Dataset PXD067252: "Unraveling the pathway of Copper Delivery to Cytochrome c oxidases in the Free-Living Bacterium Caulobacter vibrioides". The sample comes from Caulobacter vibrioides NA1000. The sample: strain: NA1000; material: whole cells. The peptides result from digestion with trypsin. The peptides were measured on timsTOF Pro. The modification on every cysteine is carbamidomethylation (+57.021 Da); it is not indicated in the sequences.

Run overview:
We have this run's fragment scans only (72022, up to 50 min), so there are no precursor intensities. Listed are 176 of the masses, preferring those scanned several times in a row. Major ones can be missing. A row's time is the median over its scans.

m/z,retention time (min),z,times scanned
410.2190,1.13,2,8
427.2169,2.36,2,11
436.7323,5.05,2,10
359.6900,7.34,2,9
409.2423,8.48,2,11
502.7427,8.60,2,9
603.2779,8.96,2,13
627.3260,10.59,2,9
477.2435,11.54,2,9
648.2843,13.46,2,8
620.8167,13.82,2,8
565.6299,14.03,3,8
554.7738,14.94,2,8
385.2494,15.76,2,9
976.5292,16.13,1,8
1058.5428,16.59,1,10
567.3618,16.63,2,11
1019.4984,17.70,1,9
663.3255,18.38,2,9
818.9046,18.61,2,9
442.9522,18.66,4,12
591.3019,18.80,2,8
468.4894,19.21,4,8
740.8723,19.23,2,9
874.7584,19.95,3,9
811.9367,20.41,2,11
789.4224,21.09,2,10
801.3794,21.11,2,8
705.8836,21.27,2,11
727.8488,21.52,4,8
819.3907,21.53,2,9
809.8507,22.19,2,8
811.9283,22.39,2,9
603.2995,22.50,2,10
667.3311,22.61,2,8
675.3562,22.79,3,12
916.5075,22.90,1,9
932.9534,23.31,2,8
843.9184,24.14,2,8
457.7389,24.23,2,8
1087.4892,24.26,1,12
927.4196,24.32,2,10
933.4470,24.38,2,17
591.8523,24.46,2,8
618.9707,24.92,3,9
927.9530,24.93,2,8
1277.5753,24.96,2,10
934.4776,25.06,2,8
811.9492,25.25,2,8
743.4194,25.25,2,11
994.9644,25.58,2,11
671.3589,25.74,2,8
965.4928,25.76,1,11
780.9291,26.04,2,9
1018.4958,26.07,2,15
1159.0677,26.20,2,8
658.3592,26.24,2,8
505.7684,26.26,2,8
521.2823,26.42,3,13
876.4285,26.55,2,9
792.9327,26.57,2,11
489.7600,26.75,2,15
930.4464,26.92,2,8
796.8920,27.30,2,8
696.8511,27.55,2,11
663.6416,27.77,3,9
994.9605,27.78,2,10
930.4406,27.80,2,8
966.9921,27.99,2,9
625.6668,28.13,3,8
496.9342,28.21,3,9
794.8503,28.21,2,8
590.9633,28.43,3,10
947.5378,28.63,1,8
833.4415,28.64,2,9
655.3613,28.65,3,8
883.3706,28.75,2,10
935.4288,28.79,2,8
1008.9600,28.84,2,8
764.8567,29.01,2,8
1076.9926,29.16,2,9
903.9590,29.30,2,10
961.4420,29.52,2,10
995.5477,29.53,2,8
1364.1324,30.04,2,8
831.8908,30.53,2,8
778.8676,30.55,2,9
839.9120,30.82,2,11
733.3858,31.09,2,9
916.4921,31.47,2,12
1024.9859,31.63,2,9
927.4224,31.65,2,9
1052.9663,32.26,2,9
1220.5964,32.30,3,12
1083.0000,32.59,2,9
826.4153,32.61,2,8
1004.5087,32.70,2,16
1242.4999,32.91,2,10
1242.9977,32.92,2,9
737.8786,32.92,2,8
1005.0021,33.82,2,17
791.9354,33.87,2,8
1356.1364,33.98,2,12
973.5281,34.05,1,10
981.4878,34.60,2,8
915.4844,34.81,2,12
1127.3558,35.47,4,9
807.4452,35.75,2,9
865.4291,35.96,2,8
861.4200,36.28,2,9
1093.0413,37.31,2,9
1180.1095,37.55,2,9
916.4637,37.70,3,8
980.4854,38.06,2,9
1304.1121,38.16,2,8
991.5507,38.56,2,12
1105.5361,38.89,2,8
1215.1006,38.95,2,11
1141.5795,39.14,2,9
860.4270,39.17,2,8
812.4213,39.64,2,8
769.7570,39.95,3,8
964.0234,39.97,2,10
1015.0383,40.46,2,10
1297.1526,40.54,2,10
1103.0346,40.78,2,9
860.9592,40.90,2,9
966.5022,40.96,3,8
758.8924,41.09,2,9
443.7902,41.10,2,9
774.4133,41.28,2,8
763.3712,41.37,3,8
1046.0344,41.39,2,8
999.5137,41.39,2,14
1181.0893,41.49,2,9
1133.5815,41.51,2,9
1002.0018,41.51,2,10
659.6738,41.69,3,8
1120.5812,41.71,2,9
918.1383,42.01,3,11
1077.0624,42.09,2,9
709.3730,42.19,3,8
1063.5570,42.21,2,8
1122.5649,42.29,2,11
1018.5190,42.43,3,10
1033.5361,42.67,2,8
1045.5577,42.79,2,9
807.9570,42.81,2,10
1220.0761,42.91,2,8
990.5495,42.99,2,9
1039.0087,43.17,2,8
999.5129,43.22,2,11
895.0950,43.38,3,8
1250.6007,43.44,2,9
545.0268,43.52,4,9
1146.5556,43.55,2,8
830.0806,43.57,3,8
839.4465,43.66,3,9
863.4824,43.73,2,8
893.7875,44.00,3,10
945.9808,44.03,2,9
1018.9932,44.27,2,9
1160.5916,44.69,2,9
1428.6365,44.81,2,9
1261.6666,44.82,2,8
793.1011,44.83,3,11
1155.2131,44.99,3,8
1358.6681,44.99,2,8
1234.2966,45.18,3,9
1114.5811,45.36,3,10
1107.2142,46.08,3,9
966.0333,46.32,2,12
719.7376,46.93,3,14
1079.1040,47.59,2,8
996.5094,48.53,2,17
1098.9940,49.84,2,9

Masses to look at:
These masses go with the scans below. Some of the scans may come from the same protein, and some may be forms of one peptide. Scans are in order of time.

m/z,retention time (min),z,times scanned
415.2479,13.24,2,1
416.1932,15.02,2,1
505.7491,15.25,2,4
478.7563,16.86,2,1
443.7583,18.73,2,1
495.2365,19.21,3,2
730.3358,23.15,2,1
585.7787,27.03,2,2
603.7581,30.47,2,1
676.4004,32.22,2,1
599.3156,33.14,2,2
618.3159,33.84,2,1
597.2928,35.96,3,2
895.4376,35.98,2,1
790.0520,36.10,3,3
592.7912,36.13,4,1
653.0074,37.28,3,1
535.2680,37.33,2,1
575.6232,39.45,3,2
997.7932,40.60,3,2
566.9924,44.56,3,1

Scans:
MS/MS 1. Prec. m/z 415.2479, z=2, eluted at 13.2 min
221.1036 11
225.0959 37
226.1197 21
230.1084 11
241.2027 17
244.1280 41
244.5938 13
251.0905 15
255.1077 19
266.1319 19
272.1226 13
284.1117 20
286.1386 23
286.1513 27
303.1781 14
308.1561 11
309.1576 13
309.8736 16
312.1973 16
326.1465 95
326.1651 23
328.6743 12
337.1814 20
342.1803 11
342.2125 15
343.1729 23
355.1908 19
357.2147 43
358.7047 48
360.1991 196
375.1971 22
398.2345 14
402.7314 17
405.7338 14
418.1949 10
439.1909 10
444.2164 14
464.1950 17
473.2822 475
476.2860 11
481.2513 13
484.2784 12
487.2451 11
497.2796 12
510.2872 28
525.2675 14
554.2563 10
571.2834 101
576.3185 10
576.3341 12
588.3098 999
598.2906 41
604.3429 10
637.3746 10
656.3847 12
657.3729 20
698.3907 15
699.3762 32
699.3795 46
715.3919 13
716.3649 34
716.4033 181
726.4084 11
Assigned peaks:
- y_2 +QR, 303.18
- y_3 +G, 360.20
- y_4 +I, 473.28
- y_5 +D, 588.31
- y_6 +K, 716.40
- y_6++, 358.70
- b_3 +LKD, 357.21
- y_2-NH3, 286.15
- y_3-NH3, 343.17
- y_5-NH3, 571.28
- y_6-H2O, 698.39
- y_6-NH3, 699.38
- b_5-NH3, 510.29
- b_6-H2O, 637.37
- KD internal, 244.13
- DIG internal, 286.14
Peptide: LKDIGQR [firm, 99%]
Protein: HATPase superfamily protein (CCNA_01083, A0A0H3C7A1)

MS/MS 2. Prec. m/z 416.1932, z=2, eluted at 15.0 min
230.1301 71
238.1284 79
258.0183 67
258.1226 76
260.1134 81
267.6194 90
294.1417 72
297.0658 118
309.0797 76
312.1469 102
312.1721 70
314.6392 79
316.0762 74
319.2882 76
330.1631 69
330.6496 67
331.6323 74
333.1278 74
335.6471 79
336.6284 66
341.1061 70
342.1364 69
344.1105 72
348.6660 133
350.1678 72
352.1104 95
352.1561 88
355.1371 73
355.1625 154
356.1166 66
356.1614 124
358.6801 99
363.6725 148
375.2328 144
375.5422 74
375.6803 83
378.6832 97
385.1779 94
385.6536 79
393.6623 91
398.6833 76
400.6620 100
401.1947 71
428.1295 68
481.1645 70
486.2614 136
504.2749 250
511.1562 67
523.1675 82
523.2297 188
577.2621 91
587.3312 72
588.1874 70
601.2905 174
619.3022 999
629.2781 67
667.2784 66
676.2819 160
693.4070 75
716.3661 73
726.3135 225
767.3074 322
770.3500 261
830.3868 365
Assigned peaks:
- y_3 +ISR, 375.23
- y_4 +E, 504.27
- y_5 +D, 619.30
- y_6++ +P, 358.68
- y_4-H2O, 486.26
- y_5-H2O, 601.29
- y_6-NH3++, 350.17
- EIS internal, 330.16
Peptide: DPDEISR [firm, 98%]
Protein: HATPase superfamily protein (CCNA_01083, A0A0H3C7A1)

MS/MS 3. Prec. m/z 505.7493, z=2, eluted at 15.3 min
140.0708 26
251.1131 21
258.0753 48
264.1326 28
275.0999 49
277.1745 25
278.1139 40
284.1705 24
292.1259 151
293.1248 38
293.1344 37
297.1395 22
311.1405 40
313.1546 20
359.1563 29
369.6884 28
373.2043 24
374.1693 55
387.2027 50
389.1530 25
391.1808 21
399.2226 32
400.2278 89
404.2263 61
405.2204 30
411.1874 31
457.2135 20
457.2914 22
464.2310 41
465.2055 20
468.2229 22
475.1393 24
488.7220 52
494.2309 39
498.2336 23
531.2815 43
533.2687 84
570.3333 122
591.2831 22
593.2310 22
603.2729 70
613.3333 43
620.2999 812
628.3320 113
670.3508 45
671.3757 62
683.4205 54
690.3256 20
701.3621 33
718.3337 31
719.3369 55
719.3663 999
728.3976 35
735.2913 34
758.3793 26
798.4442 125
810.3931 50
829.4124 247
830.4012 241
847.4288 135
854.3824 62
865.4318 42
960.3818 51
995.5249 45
Assigned peaks:
- y_3 +QTR, 404.23
- y_4 +E, 533.27
- y_5 +S, 620.30
- y_6 +V, 719.37
- y_7 +Q, 847.43
- b_2 +YQ, 292.13
- y_3-NH3, 387.20
- y_5-NH3, 603.27
- y_6-H2O, 701.36
- y_7-H2O, 829.41
- y_7-NH3, 830.40
- b_2-NH3, 275.10
- b_3-NH3, 374.17
- a_2, 264.13
- EQT internal, 359.16
Peptide: YQVSEQTR [firm, 99%]
Protein: HATPase superfamily protein (CCNA_01083, A0A0H3C7A1)

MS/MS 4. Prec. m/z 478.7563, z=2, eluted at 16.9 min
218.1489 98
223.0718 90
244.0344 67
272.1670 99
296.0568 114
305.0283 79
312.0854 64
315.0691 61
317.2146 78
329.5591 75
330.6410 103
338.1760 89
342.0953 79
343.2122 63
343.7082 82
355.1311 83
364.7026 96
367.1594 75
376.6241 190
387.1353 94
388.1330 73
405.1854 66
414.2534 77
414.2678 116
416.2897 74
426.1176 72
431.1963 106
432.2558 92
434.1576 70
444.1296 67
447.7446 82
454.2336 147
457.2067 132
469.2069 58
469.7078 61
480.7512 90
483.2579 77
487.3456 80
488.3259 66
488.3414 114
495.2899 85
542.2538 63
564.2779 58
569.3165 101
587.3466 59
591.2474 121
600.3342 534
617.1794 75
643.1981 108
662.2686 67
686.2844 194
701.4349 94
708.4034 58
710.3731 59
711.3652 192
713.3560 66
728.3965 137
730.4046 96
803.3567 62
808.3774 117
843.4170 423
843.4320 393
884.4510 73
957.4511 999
Assigned peaks:
- y_2 +AK, 218.15
- y_3 +V, 317.21
- y_4 +P, 414.27
- y_6 +DA, 600.33
- y_7 +Q, 728.40
- y_7++, 364.70
- y_8 +D, 843.42
- y_7-H2O, 710.37
- y_7-NH3, 711.37
Peptide: LDQDAPVAK [firm, 99%]
Protein: NAD(P)H dehydrogenase (quinone) (CCNA_00833, B8H1H5)

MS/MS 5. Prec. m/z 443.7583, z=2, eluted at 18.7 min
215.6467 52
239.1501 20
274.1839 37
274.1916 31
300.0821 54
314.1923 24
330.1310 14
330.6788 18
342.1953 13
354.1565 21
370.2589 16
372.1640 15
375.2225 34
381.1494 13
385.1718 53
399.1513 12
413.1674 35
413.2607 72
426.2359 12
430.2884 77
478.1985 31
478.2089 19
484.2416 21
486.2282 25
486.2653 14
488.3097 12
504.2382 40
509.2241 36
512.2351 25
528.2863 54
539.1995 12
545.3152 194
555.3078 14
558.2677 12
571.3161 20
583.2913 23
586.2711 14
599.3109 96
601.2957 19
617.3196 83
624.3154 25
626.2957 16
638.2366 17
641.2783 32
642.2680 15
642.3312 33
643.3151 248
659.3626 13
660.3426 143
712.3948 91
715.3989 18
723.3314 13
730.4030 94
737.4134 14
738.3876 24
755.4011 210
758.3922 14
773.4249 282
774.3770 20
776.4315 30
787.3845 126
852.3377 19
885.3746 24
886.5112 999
Assigned peaks:
- y_3 +VRR, 430.29
- y_4 +D, 545.32
- y_5 +D, 660.34
- y_5++, 330.68
- y_6 +L, 773.42
- b_6, 712.39
- y_2-NH3, 314.19
- y_3-NH3, 413.26
- y_4-NH3, 528.29
- y_5-H2O, 642.33
- y_5-NH3, 643.32
- precursor, 886.51
- DDV internal, 330.13
- DDVR internal, 486.23
Peptide: ILDDVRR [firm, 99%]
Protein: ABC transporter ATP-binding protein (CCNA_02173, A0A0H3C9Q6)

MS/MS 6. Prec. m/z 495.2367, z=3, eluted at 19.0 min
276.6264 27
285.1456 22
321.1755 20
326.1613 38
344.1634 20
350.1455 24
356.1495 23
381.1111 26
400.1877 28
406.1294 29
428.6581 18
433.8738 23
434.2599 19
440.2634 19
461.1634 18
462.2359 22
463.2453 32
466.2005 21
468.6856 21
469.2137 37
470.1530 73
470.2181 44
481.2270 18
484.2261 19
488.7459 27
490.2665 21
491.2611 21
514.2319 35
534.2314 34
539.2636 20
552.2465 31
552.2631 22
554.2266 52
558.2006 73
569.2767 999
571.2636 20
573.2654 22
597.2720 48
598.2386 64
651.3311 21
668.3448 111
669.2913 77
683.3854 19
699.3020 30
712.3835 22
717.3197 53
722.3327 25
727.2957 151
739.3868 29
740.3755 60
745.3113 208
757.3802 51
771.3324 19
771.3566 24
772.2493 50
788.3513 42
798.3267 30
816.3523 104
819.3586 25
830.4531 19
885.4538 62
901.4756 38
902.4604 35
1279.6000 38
Assigned peaks: nothing assigned
Peptide: none found

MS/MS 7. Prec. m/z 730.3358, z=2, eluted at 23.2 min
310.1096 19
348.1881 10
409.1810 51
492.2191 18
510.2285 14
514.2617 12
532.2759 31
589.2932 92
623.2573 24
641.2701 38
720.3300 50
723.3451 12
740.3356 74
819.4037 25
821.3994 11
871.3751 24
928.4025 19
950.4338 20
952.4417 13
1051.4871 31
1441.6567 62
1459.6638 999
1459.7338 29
Assigned peaks:
- y_4, 348.19
- y_6 +PS, 532.28
- y_7 +G, 589.29
- y_8 +M, 720.33
- y_9 +V, 819.40
- y_10 +M, 950.43
- y_11 +T, 1051.49
- b_3 +HGD, 310.11
- b_4 +V, 409.18
- b_5 +T, 510.23
- b_6 +M, 641.27
- b_7 +V, 740.34
- b_8 +M, 871.38
- b_9 +G, 928.40
- y_6-H2O, 514.26
- b_5-H2O, 492.22
- b_6-H2O, 623.26
- precursor, 1459.66
Peptide: HGDVTMVMGPSGSGK [firm, 99%]
Protein: ABC transporter ATP-binding protein (CCNA_02173, A0A0H3C9Q6)

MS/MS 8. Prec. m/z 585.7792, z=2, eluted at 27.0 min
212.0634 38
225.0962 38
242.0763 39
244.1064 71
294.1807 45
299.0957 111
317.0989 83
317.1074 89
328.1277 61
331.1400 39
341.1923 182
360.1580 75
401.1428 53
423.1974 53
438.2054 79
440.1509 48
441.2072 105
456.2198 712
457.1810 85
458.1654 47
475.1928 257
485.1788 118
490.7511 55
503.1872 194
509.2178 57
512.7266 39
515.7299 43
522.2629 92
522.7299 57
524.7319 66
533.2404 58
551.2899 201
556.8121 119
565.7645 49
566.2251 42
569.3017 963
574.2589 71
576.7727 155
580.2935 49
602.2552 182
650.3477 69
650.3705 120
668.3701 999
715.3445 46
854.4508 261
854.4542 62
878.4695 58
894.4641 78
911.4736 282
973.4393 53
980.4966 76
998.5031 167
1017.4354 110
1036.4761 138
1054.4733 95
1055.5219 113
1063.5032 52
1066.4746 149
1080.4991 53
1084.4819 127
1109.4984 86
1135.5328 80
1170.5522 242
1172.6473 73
Assigned peaks: nothing assigned
Peptide: no peptide assigned

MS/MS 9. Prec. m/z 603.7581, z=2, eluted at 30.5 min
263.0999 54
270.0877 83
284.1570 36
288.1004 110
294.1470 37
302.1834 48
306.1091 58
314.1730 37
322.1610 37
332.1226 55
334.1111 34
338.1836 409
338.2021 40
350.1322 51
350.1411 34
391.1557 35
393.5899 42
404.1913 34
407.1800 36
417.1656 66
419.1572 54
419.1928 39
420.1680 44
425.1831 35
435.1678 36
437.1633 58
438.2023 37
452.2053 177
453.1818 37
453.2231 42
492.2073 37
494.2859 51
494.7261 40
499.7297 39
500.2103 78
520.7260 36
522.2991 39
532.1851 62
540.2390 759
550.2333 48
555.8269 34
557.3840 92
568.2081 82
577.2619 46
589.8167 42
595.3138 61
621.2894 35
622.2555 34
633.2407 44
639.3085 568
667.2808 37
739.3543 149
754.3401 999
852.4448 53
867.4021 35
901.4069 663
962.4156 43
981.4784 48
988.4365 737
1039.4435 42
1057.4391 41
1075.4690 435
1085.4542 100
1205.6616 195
Assigned peaks:
- y_2 +YR, 338.18
- y_4 +SD, 540.24
- y_5 +V, 639.31
- y_6 +D, 754.34
- y_7 +F, 901.41
- y_8 +S, 988.44
- y_8++, 494.73
- y_9 +S, 1075.47
- b_3 +MSS, 306.11
- b_4 +F, 453.18
- b_5 +D, 568.21
- b_6 +V, 667.28
- y_5-H2O, 621.29
- b_3-H2O, 288.10
- b_4-H2O, 435.17
- a_4, 425.18
- DVSD internal, 417.17
Peptide: MSSFDVSDYR [firm, 99%]
Protein: Antibiotic biosynthesis monooxygenase family protein (CCNA_00194, A0A0H3C5D2)

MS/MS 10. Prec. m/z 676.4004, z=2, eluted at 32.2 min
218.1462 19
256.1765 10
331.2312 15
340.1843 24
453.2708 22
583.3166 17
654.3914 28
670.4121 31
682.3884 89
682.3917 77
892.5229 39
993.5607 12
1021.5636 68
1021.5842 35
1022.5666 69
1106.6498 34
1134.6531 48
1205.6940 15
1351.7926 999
Assigned peaks:
- y_2 +AK, 218.15
- y_3 +I, 331.23
- y_6 +PLE, 670.41
- b_2 +RV, 256.18
- b_5 +PET, 583.32
- b_6 +V, 682.39
- b_8 +PL, 892.52
- b_9 +E, 1021.56
- b_10 +I, 1134.65
- b_11 +A, 1205.69
- a_6, 654.39
- a_10, 1106.65
- precursor, 1351.79
- PLE internal, 340.18
- PLEI internal, 453.27
- b_9 13C, 1022.57
Peptide: RVPETVPLEIAK [firm, 99%]
Protein: NAD(P)H dehydrogenase (quinone) (CCNA_00833, B8H1H5)

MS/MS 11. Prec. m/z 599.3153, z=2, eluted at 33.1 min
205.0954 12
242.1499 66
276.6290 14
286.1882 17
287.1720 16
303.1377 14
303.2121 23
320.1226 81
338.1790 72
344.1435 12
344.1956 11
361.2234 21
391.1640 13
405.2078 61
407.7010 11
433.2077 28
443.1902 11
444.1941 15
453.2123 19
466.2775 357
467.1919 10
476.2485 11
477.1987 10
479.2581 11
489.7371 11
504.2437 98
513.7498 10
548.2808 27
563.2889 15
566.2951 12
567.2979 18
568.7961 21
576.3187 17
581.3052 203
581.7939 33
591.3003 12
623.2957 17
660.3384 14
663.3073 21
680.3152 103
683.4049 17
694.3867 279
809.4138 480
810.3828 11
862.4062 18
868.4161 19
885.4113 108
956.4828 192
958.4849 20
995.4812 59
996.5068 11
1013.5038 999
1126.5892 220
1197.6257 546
Assigned peaks:
- y_2 +RK, 303.21
- y_3 +Y, 466.28
- y_4 +D, 581.31
- y_5 +I, 694.39
- y_6 +D, 809.41
- y_6++, 405.21
- y_7 +F, 956.48
- y_8 +G, 1013.50
- y_9 +L, 1126.59
- b_3 +ALG, 242.15
- b_5 +FD, 504.24
- y_2-NH3, 286.19
- y_4-H2O, 563.29
- a_5, 476.25
- precursor, 1197.63
- GF internal, 205.10
- GFD internal, 320.12
- DID internal, 344.14
- LGFD internal, 433.21
- IDYR internal, 548.28
Peptide: ALGFDIDYRK [firm, 99%]
Protein: NYN domain protein (CCNA_01619, A0A0H3C8E5)

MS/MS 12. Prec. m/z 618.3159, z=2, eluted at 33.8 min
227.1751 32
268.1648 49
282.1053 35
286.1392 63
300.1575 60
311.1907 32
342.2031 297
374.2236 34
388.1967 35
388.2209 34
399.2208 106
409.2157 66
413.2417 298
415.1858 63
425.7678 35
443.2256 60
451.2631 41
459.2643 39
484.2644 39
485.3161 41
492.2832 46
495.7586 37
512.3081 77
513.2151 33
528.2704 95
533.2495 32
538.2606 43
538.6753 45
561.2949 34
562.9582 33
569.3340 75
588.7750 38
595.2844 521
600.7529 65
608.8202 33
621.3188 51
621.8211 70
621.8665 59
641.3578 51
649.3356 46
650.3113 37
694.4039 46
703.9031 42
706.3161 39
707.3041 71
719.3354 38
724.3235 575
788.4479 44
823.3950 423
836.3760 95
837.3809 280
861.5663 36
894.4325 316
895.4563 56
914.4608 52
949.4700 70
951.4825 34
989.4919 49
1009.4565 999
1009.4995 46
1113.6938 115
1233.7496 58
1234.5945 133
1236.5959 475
Assigned peaks:
- y_3 +FSR, 409.22
- y_4 +E, 538.26
- y_5 +G, 595.28
- y_6 +E, 724.32
- y_7 +V, 823.40
- y_8 +A, 894.43
- y_9 +D, 1009.46
- b_2 +LI, 227.18
- b_3 +D, 342.20
- b_4 +A, 413.24
- b_5 +V, 512.31
- b_6 +E, 641.36
- y_6-H2O, 706.32
- y_6-NH3, 707.30
- DAV internal, 286.14
- IDA internal, 300.16
- IDAV internal, 399.22
- DAVE internal, 415.19
Peptide: LIDAVEGEFSR [firm, 99%]
Protein: HATPase superfamily protein (CCNA_01083, A0A0H3C7A1)

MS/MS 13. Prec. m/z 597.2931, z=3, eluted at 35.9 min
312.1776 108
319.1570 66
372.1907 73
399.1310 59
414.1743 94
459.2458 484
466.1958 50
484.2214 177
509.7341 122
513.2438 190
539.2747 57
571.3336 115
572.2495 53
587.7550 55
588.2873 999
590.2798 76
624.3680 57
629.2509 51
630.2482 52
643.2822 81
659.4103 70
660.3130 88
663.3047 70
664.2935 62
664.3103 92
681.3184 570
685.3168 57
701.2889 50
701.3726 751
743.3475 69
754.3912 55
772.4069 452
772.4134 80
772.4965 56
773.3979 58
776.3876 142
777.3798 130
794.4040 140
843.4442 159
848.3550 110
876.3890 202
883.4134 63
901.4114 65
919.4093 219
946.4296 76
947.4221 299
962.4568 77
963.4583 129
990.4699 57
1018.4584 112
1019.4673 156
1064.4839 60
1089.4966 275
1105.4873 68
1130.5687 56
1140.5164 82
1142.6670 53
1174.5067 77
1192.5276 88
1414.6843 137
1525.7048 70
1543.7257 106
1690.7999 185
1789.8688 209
Assigned peaks:
- y_2 +HR, 312.18
- y_3 +F, 459.25
- y_4 +E, 588.29
- y_5 +L, 701.37
- y_6 +A, 772.41
- y_7 +A, 843.44
- y_12, 1414.68
- y_13 +E, 1543.73
- y_14 +F, 1690.80
- b_4, 513.24
- b_5 +F, 660.31
- b_7 +TD, 876.39
- b_8 +A, 947.42
- b_9 +A, 1018.46
- b_9++, 509.73
- b_10 +A, 1089.50
- y_6-H2O, 754.39
- y_13-H2O, 1525.70
- b_6-H2O, 743.35
- a_9, 990.47
- precursor, 1789.87
- FEH internal, 414.17
Peptide: VFEHFTDAAALEFHR [firm, 99%]
Protein: Antibiotic biosynthesis monooxygenase family protein (CCNA_00194, A0A0H3C5D2)

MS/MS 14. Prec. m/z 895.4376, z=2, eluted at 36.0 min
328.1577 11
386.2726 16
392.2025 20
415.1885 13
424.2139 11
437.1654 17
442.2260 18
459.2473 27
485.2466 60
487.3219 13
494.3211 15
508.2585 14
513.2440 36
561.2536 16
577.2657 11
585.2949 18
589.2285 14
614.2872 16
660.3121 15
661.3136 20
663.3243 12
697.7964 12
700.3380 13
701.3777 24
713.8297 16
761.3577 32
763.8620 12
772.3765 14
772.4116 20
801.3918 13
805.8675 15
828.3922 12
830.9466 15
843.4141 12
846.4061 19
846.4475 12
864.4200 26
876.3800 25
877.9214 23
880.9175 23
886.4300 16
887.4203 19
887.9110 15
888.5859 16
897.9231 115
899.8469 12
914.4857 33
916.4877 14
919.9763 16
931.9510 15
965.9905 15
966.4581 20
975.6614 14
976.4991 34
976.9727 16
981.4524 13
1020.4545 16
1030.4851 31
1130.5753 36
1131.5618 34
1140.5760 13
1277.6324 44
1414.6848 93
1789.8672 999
The same neutral mass as scan 13, at another charge and at about the same time. Recurring here: scan 13's b_4, b_5, b_7, y_3, y_5, y_6 and y_12.
Assigned peaks:
- y_3 +FHR, 459.25
- y_5 +LE, 701.38
- y_6 +A, 772.41
- y_8 +AA, 914.49
- y_10 +TD, 1130.58
- y_11 +F, 1277.63
- y_12 +H, 1414.68
- y_13++ +E, 772.38
- b_4, 513.24
- b_5 +F, 660.31
- b_6 +T, 761.36
- b_7 +D, 876.38
- y_3-NH3, 442.23
- y_13-NH3++, 763.86
- precursor-H2O++, 886.43
- precursor, 1789.87
Peptide: VFEHFTDAAALEFHR [firm, 99%]
Protein: Antibiotic biosynthesis monooxygenase family protein (CCNA_00194, A0A0H3C5D2)

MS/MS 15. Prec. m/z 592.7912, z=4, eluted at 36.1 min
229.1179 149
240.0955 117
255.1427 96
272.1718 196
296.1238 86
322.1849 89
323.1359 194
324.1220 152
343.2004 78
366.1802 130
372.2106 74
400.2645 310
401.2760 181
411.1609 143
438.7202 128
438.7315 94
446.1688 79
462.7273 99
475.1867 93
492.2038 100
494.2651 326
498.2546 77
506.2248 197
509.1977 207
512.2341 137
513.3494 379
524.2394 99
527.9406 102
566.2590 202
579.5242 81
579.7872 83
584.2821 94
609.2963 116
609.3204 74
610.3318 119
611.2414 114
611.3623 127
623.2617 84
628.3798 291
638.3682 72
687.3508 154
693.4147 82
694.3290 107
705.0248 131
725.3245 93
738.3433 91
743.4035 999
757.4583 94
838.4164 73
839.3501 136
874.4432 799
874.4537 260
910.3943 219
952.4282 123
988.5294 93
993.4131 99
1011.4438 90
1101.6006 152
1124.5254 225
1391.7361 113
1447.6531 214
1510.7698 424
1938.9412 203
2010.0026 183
Assigned peaks:
- y_2 +PR, 272.17
- y_3 +K, 400.26
- y_4 +I, 513.35
- y_5 +D, 628.38
- y_6 +D, 743.40
- y_6++, 372.21
- y_7 +M, 874.44
- y_8++ +I, 494.27
- y_12++, 687.35
- y_13 +H, 1510.77
- y_14+++ +A, 527.94
- y_17 +DLE, 1938.94
- y_18 +A, 2010.00
- y_2-NH3, 255.14
- y_5-NH3, 611.36
- b_2-H2O, 240.10
- DL internal, 229.12
- HGTD internal, 411.16
- IMDD internal, 475.19
Peptide: EQTADLEAHGTDIIMDDIKPR [firm, 99%]
Protein: HATPase superfamily protein (CCNA_01083, A0A0H3C7A1)

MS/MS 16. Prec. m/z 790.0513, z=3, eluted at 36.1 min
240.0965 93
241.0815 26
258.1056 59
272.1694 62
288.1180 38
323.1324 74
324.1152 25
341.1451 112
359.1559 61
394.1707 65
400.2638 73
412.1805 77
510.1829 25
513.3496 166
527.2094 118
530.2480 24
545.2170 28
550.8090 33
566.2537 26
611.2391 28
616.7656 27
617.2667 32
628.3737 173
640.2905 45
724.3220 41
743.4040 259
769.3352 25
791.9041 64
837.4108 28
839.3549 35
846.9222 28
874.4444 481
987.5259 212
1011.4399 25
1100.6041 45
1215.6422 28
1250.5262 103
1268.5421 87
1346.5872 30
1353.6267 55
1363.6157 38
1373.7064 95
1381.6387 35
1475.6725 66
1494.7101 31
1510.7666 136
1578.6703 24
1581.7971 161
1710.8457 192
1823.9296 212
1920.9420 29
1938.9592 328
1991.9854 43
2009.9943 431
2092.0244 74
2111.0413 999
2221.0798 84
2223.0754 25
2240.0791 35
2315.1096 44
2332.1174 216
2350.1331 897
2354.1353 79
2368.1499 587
The same neutral mass as scan 15, in a different charge state and at about the same time. Recurring here: scan 15's y_3, y_4, y_5, y_6, y_7, y_13, y_17 and y_18.
Assigned peaks:
- y_2 +PR, 272.17
- y_3 +K, 400.26
- y_4 +I, 513.35
- y_5 +D, 628.37
- y_6 +D, 743.40
- y_7 +M, 874.44
- y_8 +I, 987.53
- y_9 +I, 1100.60
- y_9++, 550.81
- y_10 +D, 1215.64
- y_12 +GT, 1373.71
- y_13 +H, 1510.77
- y_14 +A, 1581.80
- y_15 +E, 1710.85
- y_16 +L, 1823.93
- y_17 +D, 1938.96
- y_18 +A, 2009.99
- y_19 +T, 2111.04
- b_2 +EQ, 258.11
- b_3 +T, 359.16
- b_5 +AD, 545.22
- b_12, 1268.54
- b_14 +II, 1494.71
- y_15-H2O++, 846.92
- y_17-H2O, 1920.94
- y_18-H2O, 1991.99
- y_20-H2O, 2221.08
- b_2-H2O, 240.10
- b_2-NH3, 241.08
- b_3-H2O, 341.15
- b_4-H2O, 412.18
- b_5-H2O, 527.21
- b_6-H2O, 640.29
- b_7-H2O, 769.34
- b_12-H2O, 1250.53
- b_13-H2O, 1363.62
- precursor, 2368.15
- TAD internal, 288.12
Peptide: EQTADLEAHGTDIIMDDIKPR [firm, 99%]
Protein: HATPase superfamily protein (CCNA_01083, A0A0H3C7A1)

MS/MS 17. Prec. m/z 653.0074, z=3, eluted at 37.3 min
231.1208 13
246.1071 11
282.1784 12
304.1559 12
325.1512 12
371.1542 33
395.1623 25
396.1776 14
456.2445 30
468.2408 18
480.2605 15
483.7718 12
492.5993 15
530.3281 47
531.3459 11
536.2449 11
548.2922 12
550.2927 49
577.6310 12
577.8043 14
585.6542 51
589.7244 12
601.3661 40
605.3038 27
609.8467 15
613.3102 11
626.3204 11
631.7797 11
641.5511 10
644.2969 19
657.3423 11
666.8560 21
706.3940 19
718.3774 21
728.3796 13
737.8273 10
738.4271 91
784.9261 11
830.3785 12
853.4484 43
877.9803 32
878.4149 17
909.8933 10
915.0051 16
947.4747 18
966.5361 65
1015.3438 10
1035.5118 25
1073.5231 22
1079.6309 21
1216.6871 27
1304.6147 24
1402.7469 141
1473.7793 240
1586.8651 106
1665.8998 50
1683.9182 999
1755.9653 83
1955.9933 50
Assigned peaks:
- y_2 +ER, 304.16
- y_4 +LI, 530.33
- y_5 +A, 601.37
- y_6 +H, 738.43
- y_7 +D, 853.45
- y_8 +L, 966.54
- y_8++, 483.77
- y_9 +I, 1079.63
- y_10 +H, 1216.69
- y_12 +AD, 1402.75
- y_13 +A, 1473.78
- y_14 +I, 1586.87
- y_15 +P, 1683.92
- y_16++ +A, 877.98
- y_16+++, 585.65
- b_4, 371.15
- b_7 +IAA, 626.32
- b_9 +DH, 878.41
- y_11-H2O++, 657.34
- y_13-H2O++, 728.38
- y_14-H2O++, 784.93
- y_15-H2O, 1665.90
- a_3, 246.11
- API internal, 282.18
- PIAADH internal, 605.30
Peptide: SDAPIAADHILDHALIER [firm, 99%]
Protein: SalR-family ligand-binding transcriptional regulator (CCNA_02440, A0A0H3CAN1)

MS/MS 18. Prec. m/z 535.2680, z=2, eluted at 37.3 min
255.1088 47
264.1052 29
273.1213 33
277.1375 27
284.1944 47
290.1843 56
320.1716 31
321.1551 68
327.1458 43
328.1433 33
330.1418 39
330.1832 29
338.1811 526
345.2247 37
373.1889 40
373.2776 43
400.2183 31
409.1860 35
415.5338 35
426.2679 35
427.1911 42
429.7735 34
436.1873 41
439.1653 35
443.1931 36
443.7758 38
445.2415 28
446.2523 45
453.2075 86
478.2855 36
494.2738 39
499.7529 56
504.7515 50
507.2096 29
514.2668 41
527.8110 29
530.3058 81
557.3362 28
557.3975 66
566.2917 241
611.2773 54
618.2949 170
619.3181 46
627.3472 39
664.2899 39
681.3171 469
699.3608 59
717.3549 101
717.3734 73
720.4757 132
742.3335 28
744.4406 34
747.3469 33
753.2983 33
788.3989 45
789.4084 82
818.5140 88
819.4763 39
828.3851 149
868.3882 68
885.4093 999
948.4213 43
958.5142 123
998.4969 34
Relative to scan 11, the neutral mass is about 128.09 Da lighter. Shifted by that mass: scan 11's y_3 to 338.18 (y_2 here), y_4 to 453.21 (y_3 here), y_5 to 566.29 (y_4 here), y_6 to 681.32 (y_5 here), y_7 to 828.39 (y_6 here).
Assigned peaks:
- y_2 +YR, 338.18
- y_3 +D, 453.21
- y_4 +I, 566.29
- y_5 +D, 681.32
- y_6 +F, 828.39
- y_7 +G, 885.41
- y_8 +L, 998.50
- y_8++, 499.75
- y_2-H2O, 320.17
- y_2-NH3, 321.16
- y_5-NH3, 664.29
- y_7-NH3, 868.39
- DIDY internal, 507.21
Peptide: ALGFDIDYR [firm, 99%]
Protein: NYN domain protein (CCNA_01619, A0A0H3C8E5)

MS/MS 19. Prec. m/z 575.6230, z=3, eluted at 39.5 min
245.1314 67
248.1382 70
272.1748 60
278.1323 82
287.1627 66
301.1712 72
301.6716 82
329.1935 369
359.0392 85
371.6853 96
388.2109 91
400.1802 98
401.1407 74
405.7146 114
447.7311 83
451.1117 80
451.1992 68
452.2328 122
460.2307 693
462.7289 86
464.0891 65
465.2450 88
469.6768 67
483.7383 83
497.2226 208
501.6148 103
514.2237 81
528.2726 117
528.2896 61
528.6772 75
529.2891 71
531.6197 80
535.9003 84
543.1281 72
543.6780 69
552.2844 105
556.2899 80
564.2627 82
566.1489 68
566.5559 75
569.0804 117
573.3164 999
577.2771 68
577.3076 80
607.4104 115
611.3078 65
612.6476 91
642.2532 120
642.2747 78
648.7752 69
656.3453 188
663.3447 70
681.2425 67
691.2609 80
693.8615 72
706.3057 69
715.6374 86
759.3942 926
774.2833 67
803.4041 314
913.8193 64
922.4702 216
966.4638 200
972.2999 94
Assigned peaks:
- y_3 +PGR, 329.19
- y_4 +M, 460.23
- y_5 +I, 573.32
- y_5++, 287.16
- y_6 +W, 759.39
- y_7 +Y, 922.47
- b_5, 528.27
- b_6 +Q, 656.35
- b_7 +F, 803.40
- b_8 +Y, 966.46
- b_8++, 483.74
- y_5-NH3, 556.29
- y_6-NH3++, 371.69
- IM internal, 245.13
Peptide: GKENVQFYWIMPGR [firm, 99%]
Protein: HATPase superfamily protein (CCNA_01083, A0A0H3C7A1)

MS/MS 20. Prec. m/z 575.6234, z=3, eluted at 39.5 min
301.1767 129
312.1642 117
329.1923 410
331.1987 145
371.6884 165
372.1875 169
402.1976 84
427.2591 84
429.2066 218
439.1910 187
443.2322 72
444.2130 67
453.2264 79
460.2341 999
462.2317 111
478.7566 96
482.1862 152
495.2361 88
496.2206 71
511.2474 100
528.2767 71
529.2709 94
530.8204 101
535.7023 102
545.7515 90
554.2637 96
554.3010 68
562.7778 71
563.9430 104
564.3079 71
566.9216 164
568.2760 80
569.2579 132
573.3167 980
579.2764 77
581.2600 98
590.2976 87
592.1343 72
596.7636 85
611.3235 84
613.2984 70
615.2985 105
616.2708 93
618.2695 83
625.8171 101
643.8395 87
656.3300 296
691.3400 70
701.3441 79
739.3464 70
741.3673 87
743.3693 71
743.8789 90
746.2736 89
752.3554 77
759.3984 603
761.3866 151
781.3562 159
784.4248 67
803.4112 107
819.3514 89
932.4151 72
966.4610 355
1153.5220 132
The same precursor as scan 19 and at about the same time. The peaks in common include scan 19's b_5, b_6, b_7, b_8, y_3, y_4, y_5 and y_6.
Assigned peaks:
- y_3 +PGR, 329.19
- y_4 +M, 460.23
- y_5 +I, 573.32
- y_6 +W, 759.40
- b_4, 429.21
- b_5 +V, 528.28
- b_6 +Q, 656.33
- b_7 +F, 803.41
- b_8 +Y, 966.46
- y_3-NH3, 312.16
- y_6-NH3++, 371.69
- y_7-NH3++, 453.23
- b_5-NH3, 511.25
- KEN internal, 372.19
Peptide: GKENVQFYWIMPGR [firm, 99%]
Protein: HATPase superfamily protein (CCNA_01083, A0A0H3C7A1)

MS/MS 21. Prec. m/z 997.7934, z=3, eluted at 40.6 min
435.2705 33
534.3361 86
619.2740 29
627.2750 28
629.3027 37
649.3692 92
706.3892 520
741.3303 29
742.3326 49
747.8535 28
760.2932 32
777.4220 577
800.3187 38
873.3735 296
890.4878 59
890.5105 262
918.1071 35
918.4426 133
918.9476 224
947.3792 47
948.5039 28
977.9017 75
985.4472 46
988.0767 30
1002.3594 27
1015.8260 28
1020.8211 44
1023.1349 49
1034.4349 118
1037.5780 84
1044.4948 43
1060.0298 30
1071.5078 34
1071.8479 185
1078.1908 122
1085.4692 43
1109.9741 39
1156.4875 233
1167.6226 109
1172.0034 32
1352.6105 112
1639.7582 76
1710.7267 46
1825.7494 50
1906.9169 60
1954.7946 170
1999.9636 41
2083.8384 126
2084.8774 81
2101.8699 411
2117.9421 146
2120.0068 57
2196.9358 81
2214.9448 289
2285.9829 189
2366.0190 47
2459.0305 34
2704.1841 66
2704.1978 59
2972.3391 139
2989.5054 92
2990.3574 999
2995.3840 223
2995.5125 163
Assigned peaks:
- y_3 +FIR, 435.27
- y_4 +V, 534.34
- y_5 +D, 649.37
- y_6 +G, 706.39
- y_7 +A, 777.42
- y_8 +I, 890.51
- y_9 +F, 1037.58
- y_14, 1639.76
- y_16++ +PV, 918.44
- y_17 +A, 1906.92
- b_5, 629.30
- b_7 +ED, 873.37
- b_10 +PDA, 1156.49
- b_11++ +P, 627.28
- b_12 +V, 1352.61
- b_13++ +E, 741.33
- b_15 +ND, 1710.73
- b_16 +D, 1825.75
- b_17 +E, 1954.79
- b_17++, 977.90
- b_18 +F, 2101.87
- b_19 +I, 2214.94
- b_20 +A, 2285.98
- b_21++ +G, 1172.00
- b_24 +DVF, 2704.18
- b_18-H2O, 2083.84
- b_19-H2O, 2196.94
- y_16++ 13C, 918.95
Peptide: LHQYSEDPDAPVENDDEFIAGDVFIR [firm, 99%]
Protein: HATPase superfamily protein (CCNA_01083, A0A0H3C7A1)

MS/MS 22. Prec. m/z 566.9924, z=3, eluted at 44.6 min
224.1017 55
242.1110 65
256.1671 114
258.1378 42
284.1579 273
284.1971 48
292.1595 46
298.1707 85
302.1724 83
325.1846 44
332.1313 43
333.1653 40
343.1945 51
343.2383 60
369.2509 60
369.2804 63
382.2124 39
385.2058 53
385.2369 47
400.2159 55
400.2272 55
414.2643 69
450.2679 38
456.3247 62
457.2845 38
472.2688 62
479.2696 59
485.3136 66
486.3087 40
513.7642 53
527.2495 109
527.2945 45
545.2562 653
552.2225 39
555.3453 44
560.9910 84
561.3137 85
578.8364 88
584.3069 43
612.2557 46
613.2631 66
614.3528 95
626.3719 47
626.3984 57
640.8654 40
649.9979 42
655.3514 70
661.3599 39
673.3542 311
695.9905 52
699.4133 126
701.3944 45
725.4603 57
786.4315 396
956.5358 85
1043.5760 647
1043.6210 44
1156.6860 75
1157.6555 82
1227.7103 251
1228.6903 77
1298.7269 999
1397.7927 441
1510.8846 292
Assigned peaks:
- y_5, 545.26
- y_6 +K, 673.35
- y_7 +L, 786.43
- y_8++ +L, 450.27
- y_9 +G, 956.54
- y_10 +S, 1043.58
- y_11++ +L, 578.84
- y_12 +A, 1227.71
- y_12++, 614.35
- y_13 +A, 1298.73
- y_14 +V, 1397.79
- y_14++, 699.41
- y_15 +L, 1510.88
- b_3 +STL, 302.17
- b_5 +VA, 472.27
- b_13++, 626.40
- y_5-H2O, 527.25
- y_6-H2O, 655.35
- y_7-NH3++, 385.21
- y_13-H2O++, 640.87
- b_3-H2O, 284.16
- precursor-H2O+++, 560.99
- precursor-NH3+++, 561.31
- AAL internal, 256.17
- LVA internal, 284.20
Peptide: STLVAALSGLLKPDEGK [firm, 99%]
Protein: ABC transporter ATP-binding protein (CCNA_02173, A0A0H3C9Q6)

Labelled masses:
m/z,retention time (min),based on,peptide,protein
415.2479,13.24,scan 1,LKDIGQR,HATPase superfamily protein (A0A0H3C7A1)
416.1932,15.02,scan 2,DPDEISR,HATPase superfamily protein (A0A0H3C7A1)
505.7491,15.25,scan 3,YQVSEQTR,HATPase superfamily protein (A0A0H3C7A1)
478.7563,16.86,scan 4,LDQDAPVAK,CCNA_00833
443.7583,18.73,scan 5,ILDDVRR,ABC transporter ATP-binding protein (A0A0H3C9Q6)
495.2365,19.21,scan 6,unknown,-
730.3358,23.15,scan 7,HGDVTMVMGPSGSGK,ABC transporter ATP-binding protein (A0A0H3C9Q6)
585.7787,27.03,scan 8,unknown,-
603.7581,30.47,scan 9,MSSFDVSDYR,Antibiotic biosynthesis monooxygenase family protein (A0A0H3C5D2)
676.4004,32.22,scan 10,RVPETVPLEIAK,CCNA_00833
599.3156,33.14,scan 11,ALGFDIDYRK,NYN domain protein (A0A0H3C8E5)
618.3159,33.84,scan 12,LIDAVEGEFSR,HATPase superfamily protein (A0A0H3C7A1)
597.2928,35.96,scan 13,VFEHFTDAAALEFHR,Antibiotic biosynthesis monooxygenase family protein (A0A0H3C5D2)
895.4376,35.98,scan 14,VFEHFTDAAALEFHR,Antibiotic biosynthesis monooxygenase family protein (A0A0H3C5D2)
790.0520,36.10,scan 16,EQTADLEAHGTDIIMDDIKPR,HATPase superfamily protein (A0A0H3C7A1)
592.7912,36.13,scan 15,EQTADLEAHGTDIIMDDIKPR,HATPase superfamily protein (A0A0H3C7A1)
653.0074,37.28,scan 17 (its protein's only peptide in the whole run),SDAPIAADHILDHALIER,SalR-family ligand-binding transcriptional regulator (A0A0H3CAN1) (rests on one peptide)
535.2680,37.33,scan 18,ALGFDIDYR,NYN domain protein (A0A0H3C8E5)
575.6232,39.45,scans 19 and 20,GKENVQFYWIMPGR,HATPase superfamily protein (A0A0H3C7A1)
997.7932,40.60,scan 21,LHQYSEDPDAPVENDDEFIAGDVFIR,HATPase superfamily protein (A0A0H3C7A1)
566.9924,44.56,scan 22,STLVAALSGLLKPDEGK,ABC transporter ATP-binding protein (A0A0H3C9Q6)

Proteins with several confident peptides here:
- Scans 1, 2, 3, 12, 15, 16, 19, 20 and 21: 7 peptides of HATPase superfamily protein (CCNA_01083, A0A0H3C7A1). These scans cover residues 173-198, 200-220, 297-307, 345-358, 486-493, 543-549 and 592-598 of its 663 residues.
- Scans 4 and 10: 2 peptides of NAD(P)H dehydrogenase (quinone) (CCNA_00833, B8H1H5). These scans cover residues 37-48 and 54-62 of its 199 residues.
- Scans 5, 7 and 22: 3 peptides of ABC transporter ATP-binding protein (CCNA_02173, A0A0H3C9Q6). These scans cover residues 42-73 and 232-238 of its 249 residues.
- Scans 9, 13 and 14: 2 peptides of Antibiotic biosynthesis monooxygenase family protein (CCNA_00194, A0A0H3C5D2). These scans cover residues 53-67 and 89-98 of its 100 residues.
- Scans 11 and 18: 2 peptides of NYN domain protein (CCNA_01619, A0A0H3C8E5). These scans cover residues 24-33 of its 198 residues.